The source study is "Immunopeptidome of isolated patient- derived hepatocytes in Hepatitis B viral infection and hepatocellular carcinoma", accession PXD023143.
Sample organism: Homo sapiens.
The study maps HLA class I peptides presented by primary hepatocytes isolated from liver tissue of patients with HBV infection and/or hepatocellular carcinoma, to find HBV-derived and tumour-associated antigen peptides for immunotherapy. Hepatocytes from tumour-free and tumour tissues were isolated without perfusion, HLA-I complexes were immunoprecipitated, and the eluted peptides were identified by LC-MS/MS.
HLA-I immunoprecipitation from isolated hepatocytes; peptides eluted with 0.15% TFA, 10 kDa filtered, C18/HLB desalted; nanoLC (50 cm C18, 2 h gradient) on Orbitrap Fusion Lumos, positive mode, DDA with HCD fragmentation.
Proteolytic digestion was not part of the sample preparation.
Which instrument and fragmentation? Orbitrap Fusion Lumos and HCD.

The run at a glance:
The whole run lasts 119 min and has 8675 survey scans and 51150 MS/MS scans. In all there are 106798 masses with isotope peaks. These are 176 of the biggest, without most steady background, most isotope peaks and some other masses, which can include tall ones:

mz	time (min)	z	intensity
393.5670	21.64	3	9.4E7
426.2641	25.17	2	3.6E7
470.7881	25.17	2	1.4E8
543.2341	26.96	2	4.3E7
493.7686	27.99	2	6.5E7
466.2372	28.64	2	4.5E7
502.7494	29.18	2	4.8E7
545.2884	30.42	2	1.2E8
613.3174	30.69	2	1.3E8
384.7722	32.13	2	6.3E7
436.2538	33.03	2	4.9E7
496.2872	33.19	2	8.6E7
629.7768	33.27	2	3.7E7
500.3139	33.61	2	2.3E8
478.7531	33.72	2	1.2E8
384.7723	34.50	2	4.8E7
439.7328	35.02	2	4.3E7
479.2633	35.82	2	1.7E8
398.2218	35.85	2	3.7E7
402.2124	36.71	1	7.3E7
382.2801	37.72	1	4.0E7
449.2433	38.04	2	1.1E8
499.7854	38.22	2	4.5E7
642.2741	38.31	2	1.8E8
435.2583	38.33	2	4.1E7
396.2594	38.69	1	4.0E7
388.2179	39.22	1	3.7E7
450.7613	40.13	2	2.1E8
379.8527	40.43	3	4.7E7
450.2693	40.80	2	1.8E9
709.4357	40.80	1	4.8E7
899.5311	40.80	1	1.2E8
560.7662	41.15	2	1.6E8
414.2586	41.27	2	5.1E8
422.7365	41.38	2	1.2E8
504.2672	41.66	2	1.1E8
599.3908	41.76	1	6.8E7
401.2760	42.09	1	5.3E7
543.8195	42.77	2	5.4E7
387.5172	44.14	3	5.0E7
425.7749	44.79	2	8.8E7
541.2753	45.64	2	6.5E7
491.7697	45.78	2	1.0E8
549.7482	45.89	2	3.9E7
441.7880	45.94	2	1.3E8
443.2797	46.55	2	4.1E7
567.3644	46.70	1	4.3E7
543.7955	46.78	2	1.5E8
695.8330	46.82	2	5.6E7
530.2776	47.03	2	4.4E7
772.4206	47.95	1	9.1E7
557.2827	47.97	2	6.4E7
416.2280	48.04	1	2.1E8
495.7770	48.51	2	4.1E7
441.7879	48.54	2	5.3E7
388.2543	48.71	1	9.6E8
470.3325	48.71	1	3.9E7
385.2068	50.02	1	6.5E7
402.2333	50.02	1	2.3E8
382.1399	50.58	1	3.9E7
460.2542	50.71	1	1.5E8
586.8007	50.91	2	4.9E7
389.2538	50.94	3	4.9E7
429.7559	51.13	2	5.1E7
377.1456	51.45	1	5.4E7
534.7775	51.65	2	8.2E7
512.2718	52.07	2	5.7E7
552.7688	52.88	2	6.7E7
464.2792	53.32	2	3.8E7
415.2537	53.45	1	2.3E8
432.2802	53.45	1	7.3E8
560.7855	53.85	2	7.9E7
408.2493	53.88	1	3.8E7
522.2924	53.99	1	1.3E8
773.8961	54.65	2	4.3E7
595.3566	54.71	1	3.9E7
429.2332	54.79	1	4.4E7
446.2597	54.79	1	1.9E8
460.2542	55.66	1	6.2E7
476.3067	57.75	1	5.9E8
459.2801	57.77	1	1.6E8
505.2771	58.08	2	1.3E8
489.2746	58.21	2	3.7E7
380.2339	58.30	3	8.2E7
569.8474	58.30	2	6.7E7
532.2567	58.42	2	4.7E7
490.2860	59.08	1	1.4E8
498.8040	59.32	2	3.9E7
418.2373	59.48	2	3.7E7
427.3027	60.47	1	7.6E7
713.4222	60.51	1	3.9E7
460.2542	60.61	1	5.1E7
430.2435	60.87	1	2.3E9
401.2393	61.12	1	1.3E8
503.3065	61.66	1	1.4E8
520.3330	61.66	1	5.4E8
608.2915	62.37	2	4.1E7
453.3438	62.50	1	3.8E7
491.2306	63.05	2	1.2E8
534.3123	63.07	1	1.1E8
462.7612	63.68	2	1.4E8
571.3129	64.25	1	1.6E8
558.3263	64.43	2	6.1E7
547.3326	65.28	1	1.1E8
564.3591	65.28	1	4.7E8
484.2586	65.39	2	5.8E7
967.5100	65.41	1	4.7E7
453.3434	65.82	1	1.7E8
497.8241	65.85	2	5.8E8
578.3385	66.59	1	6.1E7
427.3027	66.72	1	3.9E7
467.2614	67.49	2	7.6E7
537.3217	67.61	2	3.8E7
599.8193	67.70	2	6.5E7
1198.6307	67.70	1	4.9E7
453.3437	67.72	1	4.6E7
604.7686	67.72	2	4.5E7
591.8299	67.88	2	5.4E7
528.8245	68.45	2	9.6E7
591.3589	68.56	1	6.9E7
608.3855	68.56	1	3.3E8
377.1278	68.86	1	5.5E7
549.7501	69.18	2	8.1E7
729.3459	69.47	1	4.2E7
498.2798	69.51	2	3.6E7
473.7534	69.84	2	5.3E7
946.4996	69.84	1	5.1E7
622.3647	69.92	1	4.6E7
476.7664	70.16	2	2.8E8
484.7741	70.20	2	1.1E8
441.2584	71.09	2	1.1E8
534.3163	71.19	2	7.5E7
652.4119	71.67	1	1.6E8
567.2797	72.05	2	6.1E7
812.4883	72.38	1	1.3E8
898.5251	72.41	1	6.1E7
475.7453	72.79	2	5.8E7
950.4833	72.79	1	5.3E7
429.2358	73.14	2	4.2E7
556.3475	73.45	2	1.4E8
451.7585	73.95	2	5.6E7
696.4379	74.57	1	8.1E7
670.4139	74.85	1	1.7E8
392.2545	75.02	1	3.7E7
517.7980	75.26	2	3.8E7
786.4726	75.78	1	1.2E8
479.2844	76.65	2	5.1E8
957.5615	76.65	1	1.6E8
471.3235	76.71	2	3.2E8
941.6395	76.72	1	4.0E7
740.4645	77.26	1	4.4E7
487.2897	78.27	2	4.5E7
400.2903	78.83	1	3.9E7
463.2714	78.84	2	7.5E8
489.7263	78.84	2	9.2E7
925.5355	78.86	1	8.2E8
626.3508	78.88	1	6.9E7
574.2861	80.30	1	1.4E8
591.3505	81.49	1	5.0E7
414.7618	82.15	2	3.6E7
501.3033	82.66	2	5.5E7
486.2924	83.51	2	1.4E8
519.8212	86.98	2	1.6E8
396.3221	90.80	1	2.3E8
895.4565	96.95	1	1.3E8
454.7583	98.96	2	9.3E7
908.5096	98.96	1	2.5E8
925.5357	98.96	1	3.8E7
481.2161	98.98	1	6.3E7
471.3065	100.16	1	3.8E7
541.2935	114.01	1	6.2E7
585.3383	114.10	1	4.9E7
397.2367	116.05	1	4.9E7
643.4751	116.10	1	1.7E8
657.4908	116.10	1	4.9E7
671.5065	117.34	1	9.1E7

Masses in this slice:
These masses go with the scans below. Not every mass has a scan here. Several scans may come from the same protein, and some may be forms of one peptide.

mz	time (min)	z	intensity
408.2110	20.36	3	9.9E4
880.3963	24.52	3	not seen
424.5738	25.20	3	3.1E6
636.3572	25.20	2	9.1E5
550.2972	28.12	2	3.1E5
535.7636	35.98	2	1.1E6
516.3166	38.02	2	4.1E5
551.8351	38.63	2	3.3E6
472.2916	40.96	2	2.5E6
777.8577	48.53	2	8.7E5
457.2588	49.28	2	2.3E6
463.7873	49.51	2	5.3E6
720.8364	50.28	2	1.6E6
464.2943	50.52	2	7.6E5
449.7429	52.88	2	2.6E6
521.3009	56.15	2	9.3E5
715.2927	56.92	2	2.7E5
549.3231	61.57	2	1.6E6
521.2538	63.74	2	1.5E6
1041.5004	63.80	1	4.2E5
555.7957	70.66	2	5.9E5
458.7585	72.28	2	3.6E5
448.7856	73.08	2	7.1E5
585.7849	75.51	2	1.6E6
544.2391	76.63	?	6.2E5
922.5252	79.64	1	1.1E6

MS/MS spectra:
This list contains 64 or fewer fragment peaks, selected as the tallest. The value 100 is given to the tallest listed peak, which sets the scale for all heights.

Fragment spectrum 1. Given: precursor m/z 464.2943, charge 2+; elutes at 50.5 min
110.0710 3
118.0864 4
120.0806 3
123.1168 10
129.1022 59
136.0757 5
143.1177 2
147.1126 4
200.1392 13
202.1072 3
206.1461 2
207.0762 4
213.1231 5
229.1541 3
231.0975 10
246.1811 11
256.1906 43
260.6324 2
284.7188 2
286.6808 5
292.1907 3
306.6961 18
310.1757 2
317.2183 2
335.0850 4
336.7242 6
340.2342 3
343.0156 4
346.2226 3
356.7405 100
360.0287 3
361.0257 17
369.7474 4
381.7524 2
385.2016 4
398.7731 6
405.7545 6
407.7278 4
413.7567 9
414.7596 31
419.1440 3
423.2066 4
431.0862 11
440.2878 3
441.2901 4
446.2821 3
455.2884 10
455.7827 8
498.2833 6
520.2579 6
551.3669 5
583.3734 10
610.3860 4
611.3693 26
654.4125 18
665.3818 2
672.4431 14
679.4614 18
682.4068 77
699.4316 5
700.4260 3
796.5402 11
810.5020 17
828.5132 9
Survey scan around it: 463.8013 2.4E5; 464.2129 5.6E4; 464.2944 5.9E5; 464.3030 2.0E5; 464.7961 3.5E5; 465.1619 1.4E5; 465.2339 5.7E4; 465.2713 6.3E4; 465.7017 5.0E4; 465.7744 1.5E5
Plausible peptides:
* MPRLIAKV	very strong
Marked peaks:
ion	m/z
y1	118.09
y2-NH3	229.15
y2	246.18
y3	317.22
b3	385.20
y7 2+	398.77
b7 2+	405.75
precursor-H2O 2+	455.29
precursor-NH3 2+	455.78
b4	498.28
PRLIA internal	551.37
a5	583.37
b5	611.37
a6	654.41
b6-NH3	665.38
PRLIAK internal	679.46
b6	682.41
y7	796.54
b7	810.50

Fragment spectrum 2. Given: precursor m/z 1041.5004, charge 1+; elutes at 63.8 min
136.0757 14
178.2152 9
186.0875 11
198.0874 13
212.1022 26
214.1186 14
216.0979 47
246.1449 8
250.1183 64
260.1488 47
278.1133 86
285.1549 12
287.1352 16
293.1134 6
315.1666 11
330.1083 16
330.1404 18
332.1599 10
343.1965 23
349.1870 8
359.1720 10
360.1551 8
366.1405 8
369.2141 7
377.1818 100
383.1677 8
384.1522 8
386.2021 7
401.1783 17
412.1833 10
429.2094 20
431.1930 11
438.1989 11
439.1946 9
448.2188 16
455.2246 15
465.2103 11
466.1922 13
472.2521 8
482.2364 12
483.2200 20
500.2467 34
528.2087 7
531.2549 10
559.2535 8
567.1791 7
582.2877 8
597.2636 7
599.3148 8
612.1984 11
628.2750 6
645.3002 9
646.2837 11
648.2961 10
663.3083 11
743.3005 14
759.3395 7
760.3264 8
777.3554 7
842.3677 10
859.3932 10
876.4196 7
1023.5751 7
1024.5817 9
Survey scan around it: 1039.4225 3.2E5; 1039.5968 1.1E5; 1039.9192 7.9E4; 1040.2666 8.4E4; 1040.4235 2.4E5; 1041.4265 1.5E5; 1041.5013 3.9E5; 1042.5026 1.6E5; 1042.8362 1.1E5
Plausible peptides:
* NYVANTNVF	very strong
Marked peaks:
ion	m/z
imm. Y	136.08
a2	250.12
b2	278.11
VAN internal	285.15
ANT internal	287.14
TNV internal	315.17
NTN internal	330.14
a3	349.19
b3	377.18
VANT internal	386.20
ANTN internal	401.18
NTNV internal	429.21
b4-NH3	431.19
b4	448.22
b6-H2O	645.30
b6-NH3	646.28
y6-NH3	648.30
b6	663.31
b7-H2O	759.34
b7-NH3	760.33
b7	777.36
b8-NH3	859.39
b8	876.42

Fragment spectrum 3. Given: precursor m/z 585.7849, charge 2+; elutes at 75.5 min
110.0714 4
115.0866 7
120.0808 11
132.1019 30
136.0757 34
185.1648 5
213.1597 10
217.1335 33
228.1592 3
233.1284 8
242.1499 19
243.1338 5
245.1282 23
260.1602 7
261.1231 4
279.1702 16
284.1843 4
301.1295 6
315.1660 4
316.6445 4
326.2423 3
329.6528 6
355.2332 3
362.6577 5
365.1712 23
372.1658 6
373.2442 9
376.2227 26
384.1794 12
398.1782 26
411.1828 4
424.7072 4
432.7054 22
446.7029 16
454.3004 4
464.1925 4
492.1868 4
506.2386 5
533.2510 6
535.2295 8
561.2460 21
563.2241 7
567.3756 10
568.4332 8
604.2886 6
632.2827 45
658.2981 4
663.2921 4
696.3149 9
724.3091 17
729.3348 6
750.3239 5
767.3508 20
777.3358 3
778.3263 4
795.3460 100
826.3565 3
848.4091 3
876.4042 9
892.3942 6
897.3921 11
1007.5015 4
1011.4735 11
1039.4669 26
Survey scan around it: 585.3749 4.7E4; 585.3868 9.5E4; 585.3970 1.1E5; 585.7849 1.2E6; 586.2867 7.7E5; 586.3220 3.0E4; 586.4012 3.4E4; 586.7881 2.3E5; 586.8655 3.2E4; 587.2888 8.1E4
Plausible peptides:
* YPYHYAPFL	very strong
Marked peaks:
ion	m/z
imm. H	110.07
imm. F	120.08
y1	132.10
imm. Y	136.08
PF-CO internal	217.13
a2	233.13
PF internal	245.13
b2	261.12
y2	279.17
YH internal	301.13
b5 2+	362.66
HYA internal	372.17
y3	376.22
b6 2+	398.18
b7 2+	446.70
YHY internal	464.19
a4	533.25
YHYA internal	535.23
b4	561.25
PYHYA internal	632.28
a5	696.31
b5	724.31
PYHYAP internal	729.33
a6	767.35
b6-H2O	777.34
b6	795.35
b7	892.39
y8	1007.50
a8	1011.47
b8	1039.47

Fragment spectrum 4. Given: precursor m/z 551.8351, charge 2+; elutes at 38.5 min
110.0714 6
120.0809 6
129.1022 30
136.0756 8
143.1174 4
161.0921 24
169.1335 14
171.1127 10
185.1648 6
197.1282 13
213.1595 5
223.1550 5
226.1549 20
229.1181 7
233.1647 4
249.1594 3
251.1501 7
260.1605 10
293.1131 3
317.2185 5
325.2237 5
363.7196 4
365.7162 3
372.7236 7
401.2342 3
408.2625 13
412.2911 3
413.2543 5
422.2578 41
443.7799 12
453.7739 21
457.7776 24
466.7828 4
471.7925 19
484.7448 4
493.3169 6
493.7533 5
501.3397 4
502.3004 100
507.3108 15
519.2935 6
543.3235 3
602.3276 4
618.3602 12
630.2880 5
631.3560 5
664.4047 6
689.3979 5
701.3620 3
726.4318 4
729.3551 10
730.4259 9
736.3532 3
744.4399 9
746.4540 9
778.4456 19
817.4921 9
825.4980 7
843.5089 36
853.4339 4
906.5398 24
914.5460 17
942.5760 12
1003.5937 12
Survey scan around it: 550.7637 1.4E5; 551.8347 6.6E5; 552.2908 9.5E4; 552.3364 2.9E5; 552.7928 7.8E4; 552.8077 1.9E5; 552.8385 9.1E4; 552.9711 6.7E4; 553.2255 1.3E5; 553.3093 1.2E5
Plausible peptides:
* VPKNYKLVAA	very strong
Marked peaks:
ion	m/z
imm. Y	136.08
VA-CO internal	143.12
y2	161.09
a2	169.13
VA internal	171.11
LV-CO internal	185.16
b2	197.13
LV internal	213.16
PK internal	226.15
y3	260.16
b3	325.22
b6 2+	365.72
KLVA internal	412.29
b7-H2O 2+	413.25
b7 2+	422.26
y8 2+	453.77
b8 2+	471.79
y5	501.34
y9 2+	502.30
b9 2+	507.31
NYKL internal	519.29
precursor-NH3 2+	543.32
b5	602.33
PKNYK internal	631.36
y6	664.40
b6	730.43
PKNYKL internal	744.44
y7	778.45
b7-H2O	825.50
b7	843.51
y8	906.54
b8	942.58
y9	1003.59

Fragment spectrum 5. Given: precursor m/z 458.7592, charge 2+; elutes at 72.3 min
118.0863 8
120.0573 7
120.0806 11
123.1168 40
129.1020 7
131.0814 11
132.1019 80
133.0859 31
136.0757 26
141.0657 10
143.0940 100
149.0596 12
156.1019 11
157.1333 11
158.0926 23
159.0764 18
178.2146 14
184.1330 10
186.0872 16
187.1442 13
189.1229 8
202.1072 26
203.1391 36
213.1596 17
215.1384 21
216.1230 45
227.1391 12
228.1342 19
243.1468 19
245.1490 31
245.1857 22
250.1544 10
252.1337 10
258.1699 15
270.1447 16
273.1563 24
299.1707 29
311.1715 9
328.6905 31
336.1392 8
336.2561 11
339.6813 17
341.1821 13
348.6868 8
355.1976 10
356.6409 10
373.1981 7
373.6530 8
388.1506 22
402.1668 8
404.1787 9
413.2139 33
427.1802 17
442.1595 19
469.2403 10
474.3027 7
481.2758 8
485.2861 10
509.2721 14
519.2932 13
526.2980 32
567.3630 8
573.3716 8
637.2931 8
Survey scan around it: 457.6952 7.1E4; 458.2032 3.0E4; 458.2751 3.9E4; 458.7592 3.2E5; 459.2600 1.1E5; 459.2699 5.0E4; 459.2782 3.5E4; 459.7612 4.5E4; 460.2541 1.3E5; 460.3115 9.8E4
Plausible peptides:
* NAINITSAL	very strong
Marked peaks:
ion	m/z
y1	132.10
a2	158.09
b2	186.09
y2	203.14
b3	299.17
b4	413.21
b5-NH3	509.27
b5	526.30

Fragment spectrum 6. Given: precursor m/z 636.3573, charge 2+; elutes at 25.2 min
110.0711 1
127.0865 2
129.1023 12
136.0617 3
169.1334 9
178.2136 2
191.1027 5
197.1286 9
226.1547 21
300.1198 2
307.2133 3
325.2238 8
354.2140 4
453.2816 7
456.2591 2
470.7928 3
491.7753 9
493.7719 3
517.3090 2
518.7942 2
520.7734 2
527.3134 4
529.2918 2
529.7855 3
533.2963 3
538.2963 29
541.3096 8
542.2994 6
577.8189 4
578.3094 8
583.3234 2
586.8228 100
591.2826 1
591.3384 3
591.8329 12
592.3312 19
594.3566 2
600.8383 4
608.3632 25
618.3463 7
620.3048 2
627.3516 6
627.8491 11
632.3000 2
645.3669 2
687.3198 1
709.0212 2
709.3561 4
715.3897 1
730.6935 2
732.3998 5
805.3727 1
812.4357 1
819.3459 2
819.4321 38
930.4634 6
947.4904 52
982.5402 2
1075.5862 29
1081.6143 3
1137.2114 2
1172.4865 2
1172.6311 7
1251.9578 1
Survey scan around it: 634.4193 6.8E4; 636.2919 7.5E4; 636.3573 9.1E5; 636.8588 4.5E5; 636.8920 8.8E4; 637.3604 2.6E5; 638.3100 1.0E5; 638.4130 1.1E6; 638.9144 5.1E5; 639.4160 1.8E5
Plausible peptides:
* VPKQSSQRGLTA	very strong
Marked peaks:
ion	m/z
a2	169.13
y2	191.10
b2	197.13
PK internal	226.15
b3-H2O	307.21
b3	325.22
PKQ internal	354.21
b4	453.28
b8 2+	456.26
y5	517.31
y10-H2O 2+	529.29
y10-NH3 2+	529.79
y10 2+	538.30
b10 2+	541.31
y11-H2O 2+	577.82
y11-NH3 2+	578.31
b11-NH3 2+	583.32
y11 2+	586.82
b11 2+	591.83
b6	627.35
precursor-NH3 2+	627.85
y6	645.37
y7	732.40
y8	819.43
y9-NH3	930.46
y9	947.49
y10	1075.59
b10	1081.61
y11	1172.63

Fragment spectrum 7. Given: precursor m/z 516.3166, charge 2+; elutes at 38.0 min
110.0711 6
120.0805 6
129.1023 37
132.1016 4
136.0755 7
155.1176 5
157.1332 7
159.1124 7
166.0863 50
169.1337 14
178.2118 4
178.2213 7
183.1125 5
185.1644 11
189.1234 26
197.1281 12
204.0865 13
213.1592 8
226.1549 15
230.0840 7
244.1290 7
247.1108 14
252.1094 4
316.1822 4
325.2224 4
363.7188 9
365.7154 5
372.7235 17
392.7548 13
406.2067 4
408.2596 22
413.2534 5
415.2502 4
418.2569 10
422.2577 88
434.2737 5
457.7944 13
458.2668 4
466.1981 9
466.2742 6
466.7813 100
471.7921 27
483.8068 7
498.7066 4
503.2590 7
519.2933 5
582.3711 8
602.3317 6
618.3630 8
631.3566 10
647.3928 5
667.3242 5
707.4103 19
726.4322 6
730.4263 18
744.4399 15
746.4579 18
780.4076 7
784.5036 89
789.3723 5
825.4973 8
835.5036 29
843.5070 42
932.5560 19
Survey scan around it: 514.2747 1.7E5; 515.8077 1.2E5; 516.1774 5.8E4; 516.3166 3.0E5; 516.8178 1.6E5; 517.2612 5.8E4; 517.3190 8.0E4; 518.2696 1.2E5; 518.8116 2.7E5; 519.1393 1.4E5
Against scan 4, this peptide measures about 71.04 Da lighter. Shared peaks include scan 4's b2, b3, b5, b6, b6 2+, b7, b7 2+ and b8 2+. Moved by the same mass, divided by the ion's charge: scan 4's y3 to 189.12 (y2 here), y7 to 707.41 (y6 here), y8 to 835.50 (y7 here), y8 2+ to 418.26 (y7 2+ here), y9 to 932.56 (y8 here).
Plausible peptides:
* VPKNYKLVA	strong
Marked peaks:
ion	m/z
imm. Y	136.08
a2	169.13
LV-CO internal	185.16
y2	189.12
b2	197.13
LV internal	213.16
PK internal	226.15
b3	325.22
b6 2+	365.72
KNY internal	406.21
b7-H2O 2+	413.25
y7 2+	418.26
b7 2+	422.26
y8-NH3 2+	458.27
y8 2+	466.78
b8 2+	471.79
PKNY internal	503.26
NYKL internal	519.29
b5	602.33
PKNYK internal	631.36
y6	707.41
b6	730.43
PKNYKL internal	744.44
b7-H2O	825.50
y7	835.50
b7	843.51
y8	932.56

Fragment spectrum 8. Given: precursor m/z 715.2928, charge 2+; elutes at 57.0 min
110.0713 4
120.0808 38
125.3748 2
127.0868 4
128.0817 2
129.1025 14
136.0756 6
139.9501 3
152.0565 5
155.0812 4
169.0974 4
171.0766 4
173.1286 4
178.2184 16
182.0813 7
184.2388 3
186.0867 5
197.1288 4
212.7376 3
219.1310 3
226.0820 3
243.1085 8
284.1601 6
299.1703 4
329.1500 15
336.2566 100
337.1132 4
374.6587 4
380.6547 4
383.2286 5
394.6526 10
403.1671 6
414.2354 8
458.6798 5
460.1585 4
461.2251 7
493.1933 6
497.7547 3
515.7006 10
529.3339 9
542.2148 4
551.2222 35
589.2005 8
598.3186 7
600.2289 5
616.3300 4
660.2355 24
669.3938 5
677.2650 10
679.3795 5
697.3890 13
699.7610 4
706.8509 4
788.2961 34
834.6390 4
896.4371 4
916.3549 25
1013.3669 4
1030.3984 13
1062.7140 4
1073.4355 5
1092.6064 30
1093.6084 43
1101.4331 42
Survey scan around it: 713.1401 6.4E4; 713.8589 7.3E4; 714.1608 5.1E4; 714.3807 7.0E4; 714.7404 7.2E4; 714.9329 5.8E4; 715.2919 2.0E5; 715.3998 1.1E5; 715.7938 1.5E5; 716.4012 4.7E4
Plausible peptides: no confident match

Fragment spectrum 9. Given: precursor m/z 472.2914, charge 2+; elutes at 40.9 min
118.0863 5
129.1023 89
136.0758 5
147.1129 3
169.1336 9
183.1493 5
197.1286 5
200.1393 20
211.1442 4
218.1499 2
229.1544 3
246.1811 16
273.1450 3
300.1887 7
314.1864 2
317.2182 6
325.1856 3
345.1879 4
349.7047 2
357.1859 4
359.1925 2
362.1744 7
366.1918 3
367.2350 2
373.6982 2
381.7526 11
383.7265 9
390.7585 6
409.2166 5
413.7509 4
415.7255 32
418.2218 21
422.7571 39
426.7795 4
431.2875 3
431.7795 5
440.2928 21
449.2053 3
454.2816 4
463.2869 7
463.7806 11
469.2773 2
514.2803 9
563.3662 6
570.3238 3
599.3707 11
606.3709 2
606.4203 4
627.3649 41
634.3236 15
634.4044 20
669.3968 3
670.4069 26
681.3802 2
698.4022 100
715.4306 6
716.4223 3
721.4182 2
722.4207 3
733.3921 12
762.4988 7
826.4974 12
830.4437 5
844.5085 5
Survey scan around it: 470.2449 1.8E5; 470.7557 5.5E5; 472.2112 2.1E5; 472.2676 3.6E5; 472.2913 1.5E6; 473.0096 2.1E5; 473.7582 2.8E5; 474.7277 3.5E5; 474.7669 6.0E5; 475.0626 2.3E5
Against scan 1, the neutral mass is about 15.99 Da heavier. The peaks in common include that scan's y1, y2 and y3. Shifted by that mass, divided by the ion's charge: that scan's b4 to 514.28, b5 to 627.36, b6 to 698.40, b7 to 826.50, b7 2+ to 413.75.
Plausible peptides:
* M[Oxidation]PRLIAKV	strong
Marked peaks:
ion	m/z
y1	118.09
y2-NH3	229.15
y2	246.18
y3-NH3	300.19
b5 2+	314.19
y3	317.22
b6 2+	349.70
b7 2+	413.75
precursor-CH4SO 2+	440.29
precursor-H2O 2+	463.29
precursor-NH3 2+	463.78
b4	514.28
b5-CH4SO	563.37
a5	599.37
b5	627.36
b6-CH4SO	634.40
a6	670.41
b6-NH3	681.38
b6	698.40
b7-CH4SO	762.50
b7	826.50

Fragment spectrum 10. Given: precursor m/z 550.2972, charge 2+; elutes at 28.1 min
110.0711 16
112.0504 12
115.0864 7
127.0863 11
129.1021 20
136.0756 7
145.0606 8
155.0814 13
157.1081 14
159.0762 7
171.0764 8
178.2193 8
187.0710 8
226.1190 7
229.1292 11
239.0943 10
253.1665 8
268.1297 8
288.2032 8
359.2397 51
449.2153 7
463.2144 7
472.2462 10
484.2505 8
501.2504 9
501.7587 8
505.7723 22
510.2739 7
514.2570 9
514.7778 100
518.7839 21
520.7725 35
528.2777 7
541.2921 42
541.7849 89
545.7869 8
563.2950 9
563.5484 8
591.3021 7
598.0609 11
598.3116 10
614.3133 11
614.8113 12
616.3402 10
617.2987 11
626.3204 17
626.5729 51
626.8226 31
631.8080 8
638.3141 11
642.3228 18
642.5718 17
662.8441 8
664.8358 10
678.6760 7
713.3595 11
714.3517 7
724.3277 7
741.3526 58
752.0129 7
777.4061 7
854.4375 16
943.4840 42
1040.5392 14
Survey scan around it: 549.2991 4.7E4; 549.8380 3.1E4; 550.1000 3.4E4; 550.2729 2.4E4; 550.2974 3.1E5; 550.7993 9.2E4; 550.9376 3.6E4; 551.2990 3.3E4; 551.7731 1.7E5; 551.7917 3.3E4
Plausible peptides:
* RPTEQELRA	very strong
Marked peaks:
ion	m/z
y2-NH3	229.13
y3	359.24
y8 2+	472.25
b4	484.25
b8 2+	505.77
precursor-H2O 2+	541.29
precursor-NH3 2+	541.78
y5	616.34
a6	713.36
b6-NH3	724.33
b6	741.35
b7	854.44
y8	943.48

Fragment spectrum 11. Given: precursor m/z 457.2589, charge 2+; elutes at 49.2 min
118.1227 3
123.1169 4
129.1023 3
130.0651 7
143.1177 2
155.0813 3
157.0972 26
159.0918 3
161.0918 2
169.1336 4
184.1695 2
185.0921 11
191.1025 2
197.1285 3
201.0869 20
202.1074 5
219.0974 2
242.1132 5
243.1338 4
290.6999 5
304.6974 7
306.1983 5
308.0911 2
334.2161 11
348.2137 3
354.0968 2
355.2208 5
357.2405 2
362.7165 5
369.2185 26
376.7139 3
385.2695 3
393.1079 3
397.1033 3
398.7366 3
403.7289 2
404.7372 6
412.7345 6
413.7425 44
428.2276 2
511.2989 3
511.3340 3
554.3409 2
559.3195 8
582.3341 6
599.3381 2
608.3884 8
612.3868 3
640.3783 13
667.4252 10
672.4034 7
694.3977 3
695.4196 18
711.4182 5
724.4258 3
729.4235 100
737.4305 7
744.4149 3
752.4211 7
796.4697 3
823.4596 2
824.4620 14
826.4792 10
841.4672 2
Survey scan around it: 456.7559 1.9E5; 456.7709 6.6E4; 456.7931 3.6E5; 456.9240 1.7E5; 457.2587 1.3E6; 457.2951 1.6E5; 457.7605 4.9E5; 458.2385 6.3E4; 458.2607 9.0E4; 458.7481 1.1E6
Plausible peptides:
* SPGLRALEA	very strong
Marked peaks:
ion	m/z
PG internal	155.08
a2	157.10
b2	185.09
y2-H2O	201.09
y2	219.10
b3	242.11
LE internal	243.13
b7 2+	348.21
b8-H2O 2+	403.73
y8-H2O 2+	404.74
b8 2+	412.73
y8 2+	413.74
b5	511.30
a6	554.34
y5	559.32
b6	582.33
PGLRAL internal	608.39
a7	667.43
y6	672.40
b7	695.42
y7-H2O	711.42
y7	729.42
a8	796.47
b8	824.46
y8	826.48

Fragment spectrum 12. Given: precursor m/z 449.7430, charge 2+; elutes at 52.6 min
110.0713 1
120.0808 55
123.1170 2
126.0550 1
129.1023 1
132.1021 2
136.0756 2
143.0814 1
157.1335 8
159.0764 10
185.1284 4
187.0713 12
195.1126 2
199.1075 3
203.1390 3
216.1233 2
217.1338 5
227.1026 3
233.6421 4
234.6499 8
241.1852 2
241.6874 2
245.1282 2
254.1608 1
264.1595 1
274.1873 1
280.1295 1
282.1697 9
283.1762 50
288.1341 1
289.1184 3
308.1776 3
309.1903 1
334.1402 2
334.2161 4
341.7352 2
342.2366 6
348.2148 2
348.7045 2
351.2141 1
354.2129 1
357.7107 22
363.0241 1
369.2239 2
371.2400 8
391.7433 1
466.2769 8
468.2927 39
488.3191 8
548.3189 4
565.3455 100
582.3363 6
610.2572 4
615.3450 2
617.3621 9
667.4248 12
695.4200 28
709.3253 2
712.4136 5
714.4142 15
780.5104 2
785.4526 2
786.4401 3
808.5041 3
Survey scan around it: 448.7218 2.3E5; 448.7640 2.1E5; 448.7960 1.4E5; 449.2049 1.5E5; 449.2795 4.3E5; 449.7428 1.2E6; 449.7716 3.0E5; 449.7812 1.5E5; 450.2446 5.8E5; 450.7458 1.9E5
Plausible peptides:
* DAFPPPRV	very strong
Marked peaks:
ion	m/z
imm. F	120.08
a2	159.08
b2	187.07
PP internal	195.11
FP-CO internal	217.13
y4 2+	234.65
FP internal	245.13
PR internal	254.16
y2	274.19
y5 2+	283.18
b3	334.14
PPR internal	351.21
y3-NH3	354.21
y3	371.24
y4	468.29
y5-NH3	548.32
y5	565.35
y6	712.41

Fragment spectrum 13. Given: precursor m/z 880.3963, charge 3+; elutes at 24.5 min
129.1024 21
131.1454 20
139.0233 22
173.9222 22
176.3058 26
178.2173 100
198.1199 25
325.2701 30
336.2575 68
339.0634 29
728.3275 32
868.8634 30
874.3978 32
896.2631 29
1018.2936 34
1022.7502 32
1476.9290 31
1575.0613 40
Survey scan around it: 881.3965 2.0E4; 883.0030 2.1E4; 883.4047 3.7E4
Plausible peptides: unassigned

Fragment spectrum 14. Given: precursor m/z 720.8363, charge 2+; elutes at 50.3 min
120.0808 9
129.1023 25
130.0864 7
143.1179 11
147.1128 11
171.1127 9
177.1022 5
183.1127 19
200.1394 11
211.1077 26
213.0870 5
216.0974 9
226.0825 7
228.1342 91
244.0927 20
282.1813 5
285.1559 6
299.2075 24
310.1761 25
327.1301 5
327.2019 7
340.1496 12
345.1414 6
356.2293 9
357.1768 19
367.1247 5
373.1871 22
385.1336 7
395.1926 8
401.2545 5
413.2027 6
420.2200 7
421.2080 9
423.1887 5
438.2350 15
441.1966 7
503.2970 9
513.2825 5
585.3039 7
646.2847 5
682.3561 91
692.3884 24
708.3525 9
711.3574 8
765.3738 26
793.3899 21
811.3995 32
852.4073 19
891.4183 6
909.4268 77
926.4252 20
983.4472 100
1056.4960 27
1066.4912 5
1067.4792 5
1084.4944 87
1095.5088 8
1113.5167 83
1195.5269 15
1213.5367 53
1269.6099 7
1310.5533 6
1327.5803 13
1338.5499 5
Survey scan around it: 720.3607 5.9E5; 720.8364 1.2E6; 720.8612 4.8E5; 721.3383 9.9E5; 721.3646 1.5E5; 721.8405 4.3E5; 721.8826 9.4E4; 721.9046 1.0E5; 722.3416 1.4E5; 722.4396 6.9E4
Plausible peptides:
* LNETGDEPFQYK	very strong
Marked peaks:
ion	m/z
imm. F	120.08
y1-H2O	129.10
y1-NH3	130.09
y1	147.11
a2	200.14
b2-NH3	211.11
NE-CO internal	216.10
NE-H2O internal	226.08
b2	228.13
NE internal	244.09
y2	310.18
NET-H2O internal	327.13
b3-NH3	340.15
NET internal	345.14
b3	357.18
PFQ internal	373.19
y3-NH3	421.21
y3	438.24
b4-NH3	441.20
y4	585.30
y5	682.36
y6-H2O	793.39
y6	811.40
y7	926.43
y8	983.45
y9-H2O	1066.49
y9	1084.49
y10-H2O	1195.53
y10	1213.54
y11-NH3	1310.55
y11	1327.58

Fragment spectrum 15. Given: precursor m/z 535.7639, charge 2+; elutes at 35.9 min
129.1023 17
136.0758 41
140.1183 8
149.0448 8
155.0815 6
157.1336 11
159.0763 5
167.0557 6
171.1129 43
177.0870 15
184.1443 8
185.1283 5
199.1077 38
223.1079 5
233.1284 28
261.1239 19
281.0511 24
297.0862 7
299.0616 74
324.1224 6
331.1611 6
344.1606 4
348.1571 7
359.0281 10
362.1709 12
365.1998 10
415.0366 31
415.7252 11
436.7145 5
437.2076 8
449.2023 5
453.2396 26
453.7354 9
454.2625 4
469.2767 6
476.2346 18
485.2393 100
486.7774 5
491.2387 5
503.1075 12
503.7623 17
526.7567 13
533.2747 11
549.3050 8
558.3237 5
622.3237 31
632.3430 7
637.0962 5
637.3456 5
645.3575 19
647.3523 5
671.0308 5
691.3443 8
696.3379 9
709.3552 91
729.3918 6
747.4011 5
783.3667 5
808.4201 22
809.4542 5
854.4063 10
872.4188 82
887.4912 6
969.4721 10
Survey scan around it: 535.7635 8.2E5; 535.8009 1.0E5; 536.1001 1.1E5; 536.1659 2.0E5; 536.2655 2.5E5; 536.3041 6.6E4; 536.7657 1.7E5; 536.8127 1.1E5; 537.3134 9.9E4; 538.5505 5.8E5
Plausible peptides:
* TPYSGKLM[Oxidation]SA	very strong
Marked peaks:
ion	m/z
imm. Y	136.08
y2-H2O	159.08
a2	171.11
y2	177.09
b2	199.11
PY-CO internal	233.13
PY internal	261.12
y3	324.12
b3-H2O	344.16
PYS internal	348.16
b3	362.17
b7-H2O 2+	365.20
y8 2+	436.71
y4	437.21
b4	449.20
y9-CH4SO 2+	453.24
y9-H2O 2+	476.23
y9 2+	485.24
b9 2+	491.24
precursor-CH4SO 2+	503.76
precursor-H2O 2+	526.76
PYSGK internal	533.27
y6-CH4SO	558.32
y6	622.32
y7-CH4SO	645.36
y7-H2O	691.34
y7	709.36
b7-H2O	729.39
b7	747.40
y8-CH4SO	808.42
y8-H2O	854.41
y8	872.42
y9	969.47

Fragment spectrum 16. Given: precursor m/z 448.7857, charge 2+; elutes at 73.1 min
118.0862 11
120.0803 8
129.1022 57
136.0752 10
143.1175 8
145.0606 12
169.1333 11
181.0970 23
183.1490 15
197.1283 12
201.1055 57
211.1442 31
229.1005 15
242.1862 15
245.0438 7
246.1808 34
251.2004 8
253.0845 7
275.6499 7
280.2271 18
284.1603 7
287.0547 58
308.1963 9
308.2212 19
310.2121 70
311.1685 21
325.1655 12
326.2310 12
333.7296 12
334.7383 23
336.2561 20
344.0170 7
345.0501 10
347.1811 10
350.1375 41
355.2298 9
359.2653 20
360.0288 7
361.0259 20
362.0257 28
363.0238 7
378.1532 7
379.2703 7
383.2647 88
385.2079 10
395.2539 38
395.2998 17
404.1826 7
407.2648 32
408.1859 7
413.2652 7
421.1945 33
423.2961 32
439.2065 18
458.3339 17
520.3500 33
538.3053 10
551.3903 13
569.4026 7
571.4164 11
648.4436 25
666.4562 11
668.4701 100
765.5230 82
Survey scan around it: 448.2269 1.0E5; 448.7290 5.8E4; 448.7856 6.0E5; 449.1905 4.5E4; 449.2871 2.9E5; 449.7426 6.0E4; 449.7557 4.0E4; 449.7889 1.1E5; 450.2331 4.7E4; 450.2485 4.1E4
Plausible peptides:
* MPPLVIKV	very strong
Marked peaks:
ion	m/z
y1	118.09
a2	201.11
b2	229.10
y2	246.18
PPL internal	308.20
PLV internal	310.21
y6 2+	334.74
y3	359.27
y7 2+	383.26
PPLV internal	407.26
PLVI internal	423.30
y4	458.33
PPLVI internal	520.35
b5	538.31
PLVIK internal	551.39
y5	571.42
PPLVIK internal	648.44
y6	668.47
y7	765.52

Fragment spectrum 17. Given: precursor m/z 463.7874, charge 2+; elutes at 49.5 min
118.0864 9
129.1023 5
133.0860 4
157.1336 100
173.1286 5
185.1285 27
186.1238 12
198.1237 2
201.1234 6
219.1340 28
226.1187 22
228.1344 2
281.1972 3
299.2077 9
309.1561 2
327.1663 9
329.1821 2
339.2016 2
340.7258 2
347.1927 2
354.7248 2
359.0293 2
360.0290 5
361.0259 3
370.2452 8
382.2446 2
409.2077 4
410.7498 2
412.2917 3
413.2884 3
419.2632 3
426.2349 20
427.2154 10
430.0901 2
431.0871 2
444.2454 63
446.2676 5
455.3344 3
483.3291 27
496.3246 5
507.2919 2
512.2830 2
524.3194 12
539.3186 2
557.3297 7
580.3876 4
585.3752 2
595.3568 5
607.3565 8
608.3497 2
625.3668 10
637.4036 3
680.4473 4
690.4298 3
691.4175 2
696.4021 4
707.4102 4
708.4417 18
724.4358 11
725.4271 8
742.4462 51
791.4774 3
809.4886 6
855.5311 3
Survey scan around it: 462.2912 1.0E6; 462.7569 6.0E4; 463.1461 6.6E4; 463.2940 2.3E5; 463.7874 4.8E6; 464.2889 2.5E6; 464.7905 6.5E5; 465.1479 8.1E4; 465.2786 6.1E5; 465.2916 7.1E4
Plausible peptides:
* ALGKIPQTV	very strong
Marked peaks:
ion	m/z
y1	118.09
a2	157.13
b2	185.13
GK internal	186.12
PQ-CO internal	198.12
y2-H2O	201.12
y2	219.13
PQ internal	226.12
LGK internal	299.21
PQT-H2O internal	309.16
PQT internal	327.17
y3-H2O	329.18
IPQ internal	339.20
y3	347.19
b7 2+	354.72
b4	370.25
LGKI internal	412.29
y8-H2O 2+	419.26
y4-H2O	426.23
y4-NH3	427.22
y4	444.25
a5	455.33
b5	483.33
y5-H2O	539.32
y5	557.33
b6	580.39
a7	680.45
b7-H2O	690.43
b7-NH3	691.42
b7	708.44
y7-H2O	724.44
y7	742.45
b8-H2O	791.48
b8	809.49
y8	855.53

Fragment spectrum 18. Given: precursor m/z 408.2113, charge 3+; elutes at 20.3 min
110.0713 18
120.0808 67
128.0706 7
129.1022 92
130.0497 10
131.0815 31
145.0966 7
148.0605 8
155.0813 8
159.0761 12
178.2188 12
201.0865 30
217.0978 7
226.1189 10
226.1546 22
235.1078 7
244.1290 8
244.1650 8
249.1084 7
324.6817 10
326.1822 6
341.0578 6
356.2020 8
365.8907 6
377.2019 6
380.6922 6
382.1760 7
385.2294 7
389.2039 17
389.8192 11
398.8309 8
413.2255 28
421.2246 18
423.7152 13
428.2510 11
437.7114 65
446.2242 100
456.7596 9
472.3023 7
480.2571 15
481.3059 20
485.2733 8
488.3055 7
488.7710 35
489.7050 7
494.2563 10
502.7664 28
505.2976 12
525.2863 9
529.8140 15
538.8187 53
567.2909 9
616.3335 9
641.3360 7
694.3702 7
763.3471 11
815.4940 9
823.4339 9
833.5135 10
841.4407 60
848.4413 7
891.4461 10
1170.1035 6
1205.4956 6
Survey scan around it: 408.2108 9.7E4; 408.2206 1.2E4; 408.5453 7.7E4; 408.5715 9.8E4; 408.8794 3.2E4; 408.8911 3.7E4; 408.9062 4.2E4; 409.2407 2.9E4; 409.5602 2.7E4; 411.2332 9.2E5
Plausible peptides:
* KPREHENLEA	very strong
Marked peaks:
ion	m/z
imm. H	110.07
y2-H2O	201.09
b2	226.15
b5 2+	324.68
b6-NH3 2+	380.69
b6 2+	389.20
b7-NH3 2+	437.71
y4	446.22
b8-NH3 2+	494.26
b8 2+	502.77
b9 2+	567.29
PREHEN internal	763.35
b7	891.45

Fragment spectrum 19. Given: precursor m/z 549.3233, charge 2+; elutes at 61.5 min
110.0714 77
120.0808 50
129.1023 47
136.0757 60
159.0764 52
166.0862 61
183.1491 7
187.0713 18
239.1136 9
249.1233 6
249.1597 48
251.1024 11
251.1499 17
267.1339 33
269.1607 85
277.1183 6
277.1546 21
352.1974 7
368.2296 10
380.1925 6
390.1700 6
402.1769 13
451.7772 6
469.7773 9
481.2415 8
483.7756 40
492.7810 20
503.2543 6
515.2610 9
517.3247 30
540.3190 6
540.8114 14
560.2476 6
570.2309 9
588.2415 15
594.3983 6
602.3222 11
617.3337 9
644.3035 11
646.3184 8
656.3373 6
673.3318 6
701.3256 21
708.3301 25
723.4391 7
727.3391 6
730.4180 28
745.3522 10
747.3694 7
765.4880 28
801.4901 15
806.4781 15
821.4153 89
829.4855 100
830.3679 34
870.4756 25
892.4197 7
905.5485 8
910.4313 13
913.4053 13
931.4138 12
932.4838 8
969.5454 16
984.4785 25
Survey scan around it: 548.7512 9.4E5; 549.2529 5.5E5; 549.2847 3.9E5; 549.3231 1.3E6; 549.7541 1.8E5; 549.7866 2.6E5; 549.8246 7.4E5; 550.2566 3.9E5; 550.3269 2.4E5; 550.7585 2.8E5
Plausible peptides:
* KVM[Oxidation]ELLVHL	very strong
Marked peaks:
ion	m/z
imm. H	110.07
y2-H2O	251.15
y2	269.16
y3	368.23
M[Oxidation]EL internal	390.17
b8 2+	483.78
M[Oxidation]ELL internal	503.25
precursor-CH4SO 2+	517.32
precursor-H2O 2+	540.32
precursor-NH3 2+	540.81
y5	594.40
b5	617.33
y6	723.44
b6	730.42
b7-CH4SO	765.49
a7	801.49
y7-CH4SO	806.48
b7	829.49
y7	870.48
y8-CH4SO	905.55
y8	969.55
Likely co-fragmented peptide: DAYTHLETF (2+), giving y1 166.09, b2 187.07, y2 267.13, b5 588.24, y5 646.32, b6 701.33, y6 747.37, b7 830.37, y7 910.43, b8 931.41

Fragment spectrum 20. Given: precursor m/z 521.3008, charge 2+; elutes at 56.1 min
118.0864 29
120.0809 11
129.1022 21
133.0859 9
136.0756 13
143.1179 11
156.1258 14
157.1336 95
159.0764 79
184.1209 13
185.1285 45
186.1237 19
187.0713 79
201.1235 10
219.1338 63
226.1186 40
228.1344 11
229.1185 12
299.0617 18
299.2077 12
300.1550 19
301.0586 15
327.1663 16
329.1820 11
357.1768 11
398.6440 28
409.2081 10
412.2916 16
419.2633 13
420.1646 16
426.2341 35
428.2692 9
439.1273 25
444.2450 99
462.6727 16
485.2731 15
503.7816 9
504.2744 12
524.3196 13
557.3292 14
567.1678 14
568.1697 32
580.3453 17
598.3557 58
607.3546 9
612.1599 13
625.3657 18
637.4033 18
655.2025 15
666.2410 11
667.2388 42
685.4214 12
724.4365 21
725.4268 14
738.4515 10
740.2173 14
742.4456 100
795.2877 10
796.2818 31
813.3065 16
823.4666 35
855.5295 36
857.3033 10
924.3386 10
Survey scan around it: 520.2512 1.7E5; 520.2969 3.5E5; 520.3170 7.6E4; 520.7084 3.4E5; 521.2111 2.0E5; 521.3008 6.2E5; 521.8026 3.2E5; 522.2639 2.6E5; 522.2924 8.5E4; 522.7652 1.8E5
Relative to scan 17, this peptide measures about 115.03 Da heavier. Recurring here: that scan's y1, y2, y4, y5, y7 and y8. Shifted by that mass: scan 17's b2 to 300.16 (b3 here), b4 to 485.27 (b5 here), b5 to 598.36 (b6 here), b7 to 823.47 (b8 here).
Plausible peptides:
* DALGKIPQTV	very strong
Marked peaks:
ion	m/z
y1	118.09
AL-CO internal	157.13
a2	159.08
AL internal	185.13
GK internal	186.12
b2	187.07
y2-H2O	201.12
y2	219.13
PQ internal	226.12
LGK internal	299.21
b3	300.16
PQT internal	327.17
y3-H2O	329.18
b4	357.18
LGKI internal	412.29
y8-H2O 2+	419.26
y4-H2O	426.23
y8 2+	428.27
y4	444.25
b5	485.27
y5	557.33
b6-H2O	580.35
b6	598.36
y6	685.42
y7-H2O	724.44
y7	742.45
b8	823.47
y8	855.53

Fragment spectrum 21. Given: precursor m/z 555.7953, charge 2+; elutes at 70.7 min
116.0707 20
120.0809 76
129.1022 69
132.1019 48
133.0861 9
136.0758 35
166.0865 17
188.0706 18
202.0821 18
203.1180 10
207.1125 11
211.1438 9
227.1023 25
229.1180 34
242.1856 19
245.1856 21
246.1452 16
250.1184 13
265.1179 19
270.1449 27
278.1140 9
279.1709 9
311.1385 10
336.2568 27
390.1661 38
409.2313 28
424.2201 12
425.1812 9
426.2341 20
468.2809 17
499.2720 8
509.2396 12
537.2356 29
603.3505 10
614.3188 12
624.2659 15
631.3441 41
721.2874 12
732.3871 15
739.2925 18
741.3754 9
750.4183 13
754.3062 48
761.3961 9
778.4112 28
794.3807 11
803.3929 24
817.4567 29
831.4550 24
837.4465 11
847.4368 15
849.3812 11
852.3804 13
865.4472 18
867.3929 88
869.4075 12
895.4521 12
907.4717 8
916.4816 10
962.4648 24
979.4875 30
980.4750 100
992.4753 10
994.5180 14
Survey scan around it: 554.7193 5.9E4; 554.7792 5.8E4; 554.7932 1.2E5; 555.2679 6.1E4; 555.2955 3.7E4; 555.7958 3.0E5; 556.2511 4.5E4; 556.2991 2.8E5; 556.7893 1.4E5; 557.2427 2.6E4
Plausible peptides:
* KLPEYFSNL	very strong
Marked peaks:
ion	m/z
imm. F	120.08
y1	132.10
imm. Y	136.08
y2-NH3	229.12
b2	242.19
y2	246.15
PEY internal	390.17
b7-H2O 2+	424.22
b4	468.28
PEYF internal	537.24
a5	603.35
b5-NH3	614.32
PEYFS internal	624.27
b5	631.34
a6	750.42
b6-NH3	761.40
b6	778.41
a7	837.45
b7-H2O	847.44
y7-NH3	852.38
b7	865.45
y7	869.41
b8-NH3	962.46
b8	979.49

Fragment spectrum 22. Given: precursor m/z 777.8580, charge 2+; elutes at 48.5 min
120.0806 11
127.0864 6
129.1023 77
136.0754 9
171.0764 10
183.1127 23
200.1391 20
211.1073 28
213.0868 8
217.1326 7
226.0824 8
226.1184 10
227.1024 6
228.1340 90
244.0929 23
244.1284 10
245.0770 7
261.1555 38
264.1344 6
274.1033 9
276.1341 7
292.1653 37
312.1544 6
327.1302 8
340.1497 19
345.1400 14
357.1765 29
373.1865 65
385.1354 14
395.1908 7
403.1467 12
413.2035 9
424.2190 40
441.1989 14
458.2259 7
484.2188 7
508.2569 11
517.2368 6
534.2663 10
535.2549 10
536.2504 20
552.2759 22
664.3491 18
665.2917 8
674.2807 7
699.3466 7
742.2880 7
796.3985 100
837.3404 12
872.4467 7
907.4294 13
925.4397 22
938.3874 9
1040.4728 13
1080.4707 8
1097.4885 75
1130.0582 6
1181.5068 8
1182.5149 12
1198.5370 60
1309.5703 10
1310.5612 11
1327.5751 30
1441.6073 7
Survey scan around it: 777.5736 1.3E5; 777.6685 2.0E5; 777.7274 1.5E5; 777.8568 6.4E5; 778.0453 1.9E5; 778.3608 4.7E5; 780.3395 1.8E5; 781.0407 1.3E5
Relative to scan 14, this peptide measures about 114.04 Da heavier. The peaks in common include scan 14's b2 and b3. Moved by the same mass: that scan's y1 to 261.16 (y2 here), y2 to 424.22 (y3 here), y3 to 552.28 (y4 here), y4 to 699.35 (y5 here), y5 to 796.40 (y6 here).
Plausible peptides:
* LNETGDEPFQYKN	very strong
Marked peaks:
ion	m/z
imm. F	120.08
imm. Y	136.08
a2	200.14
b2-NH3	211.11
NE-H2O internal	226.08
EP internal	227.10
b2	228.13
NE internal	244.09
y2-NH3	244.13
DE internal	245.08
y2	261.16
TGD internal	274.10
FQ internal	276.13
YK internal	292.17
NET-H2O internal	327.13
b3-NH3	340.15
NET internal	345.14
b3	357.18
PFQ internal	373.19
ETGD internal	403.15
y3	424.22
b4-NH3	441.20
b4	458.23
y4-H2O	534.27
y4-NH3	535.25
PFQY internal	536.25
y4	552.28
PFQYK internal	664.35
y5	699.35
b7-NH3	742.29
y6	796.40
y7-H2O	907.43
y7	925.44
y8	1040.47
y9-NH3	1080.47
y9	1097.49
y10-NH3	1181.51
y10	1198.54
y11-H2O	1309.57
y11-NH3	1310.56
y11	1327.58

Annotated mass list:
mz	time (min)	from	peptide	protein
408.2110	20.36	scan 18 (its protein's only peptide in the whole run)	KPREHENLEA	JCAD (rests on one peptide)
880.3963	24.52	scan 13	not assigned	-
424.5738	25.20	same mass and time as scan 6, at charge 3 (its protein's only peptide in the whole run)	VPKQSSQRGLTA	ARPC1B (rests on one peptide)
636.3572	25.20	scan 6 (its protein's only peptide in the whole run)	VPKQSSQRGLTA	ARPC1B (rests on one peptide)
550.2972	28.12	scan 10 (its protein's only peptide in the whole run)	RPTEQELRA	ABT1 (rests on one peptide)
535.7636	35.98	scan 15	TPYSGKLM[Oxidation]SA	ECPAS
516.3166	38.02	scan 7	VPKNYKLVA	NUDT21
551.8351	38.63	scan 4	VPKNYKLVAA	NUDT21
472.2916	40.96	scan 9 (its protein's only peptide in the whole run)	M[Oxidation]PRLIAKV	EIF5 (rests on one peptide)
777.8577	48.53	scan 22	LNETGDEPFQYKN	GLUL
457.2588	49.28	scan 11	SPGLRALEA	GHDC
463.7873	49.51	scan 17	ALGKIPQTV	UGT1A1 (or a close relative)
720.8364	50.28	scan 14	LNETGDEPFQYK	GLUL
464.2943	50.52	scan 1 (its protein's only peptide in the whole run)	MPRLIAKV	EIF5 (rests on one peptide)
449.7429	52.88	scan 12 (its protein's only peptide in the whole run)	DAFPPPRV	KHK (rests on one peptide)
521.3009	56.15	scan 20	DALGKIPQTV	UGT1A1 (or a close relative)
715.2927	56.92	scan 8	not assigned	-
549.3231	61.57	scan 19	KVM[Oxidation]ELLVHL	ECPAS
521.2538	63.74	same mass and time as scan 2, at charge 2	NYVANTNVF	PREX1
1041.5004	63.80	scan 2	NYVANTNVF	PREX1
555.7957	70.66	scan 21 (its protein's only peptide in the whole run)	KLPEYFSNL	TLR4 (rests on one peptide)
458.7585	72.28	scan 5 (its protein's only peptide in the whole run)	NAINITSAL	SGCE (rests on one peptide)
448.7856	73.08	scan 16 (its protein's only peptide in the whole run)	MPPLVIKV	MYOF (rests on one peptide)
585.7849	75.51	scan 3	YPYHYAPFL	XRN1
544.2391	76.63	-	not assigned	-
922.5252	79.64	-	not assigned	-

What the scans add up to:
- Scans 4 and 7: 2 peptides of Cleavage and polyadenylation specificity factor subunit 5 (NUDT21, O43809). These scans cover residues 187-196 of its 227 residues.
- Scans 14 and 22: 2 peptides of Glutamine synthetase (GLUL, P15104). These scans cover residues 361-373 of its 373 residues.
- Scans 15 and 19: 2 peptides of Proteasome adapter and scaffold protein ECM29 (ECPAS, Q5VYK3). These scans cover residues 57-65 and 1395-1404 of its 1845 residues.
- Scans 17 and 20: 2 peptides of UDP-glucuronosyltransferase 1A1 (UGT1A1, P22309). These scans cover residues 324-333 of its 533 residues. Each could also come from a close relative.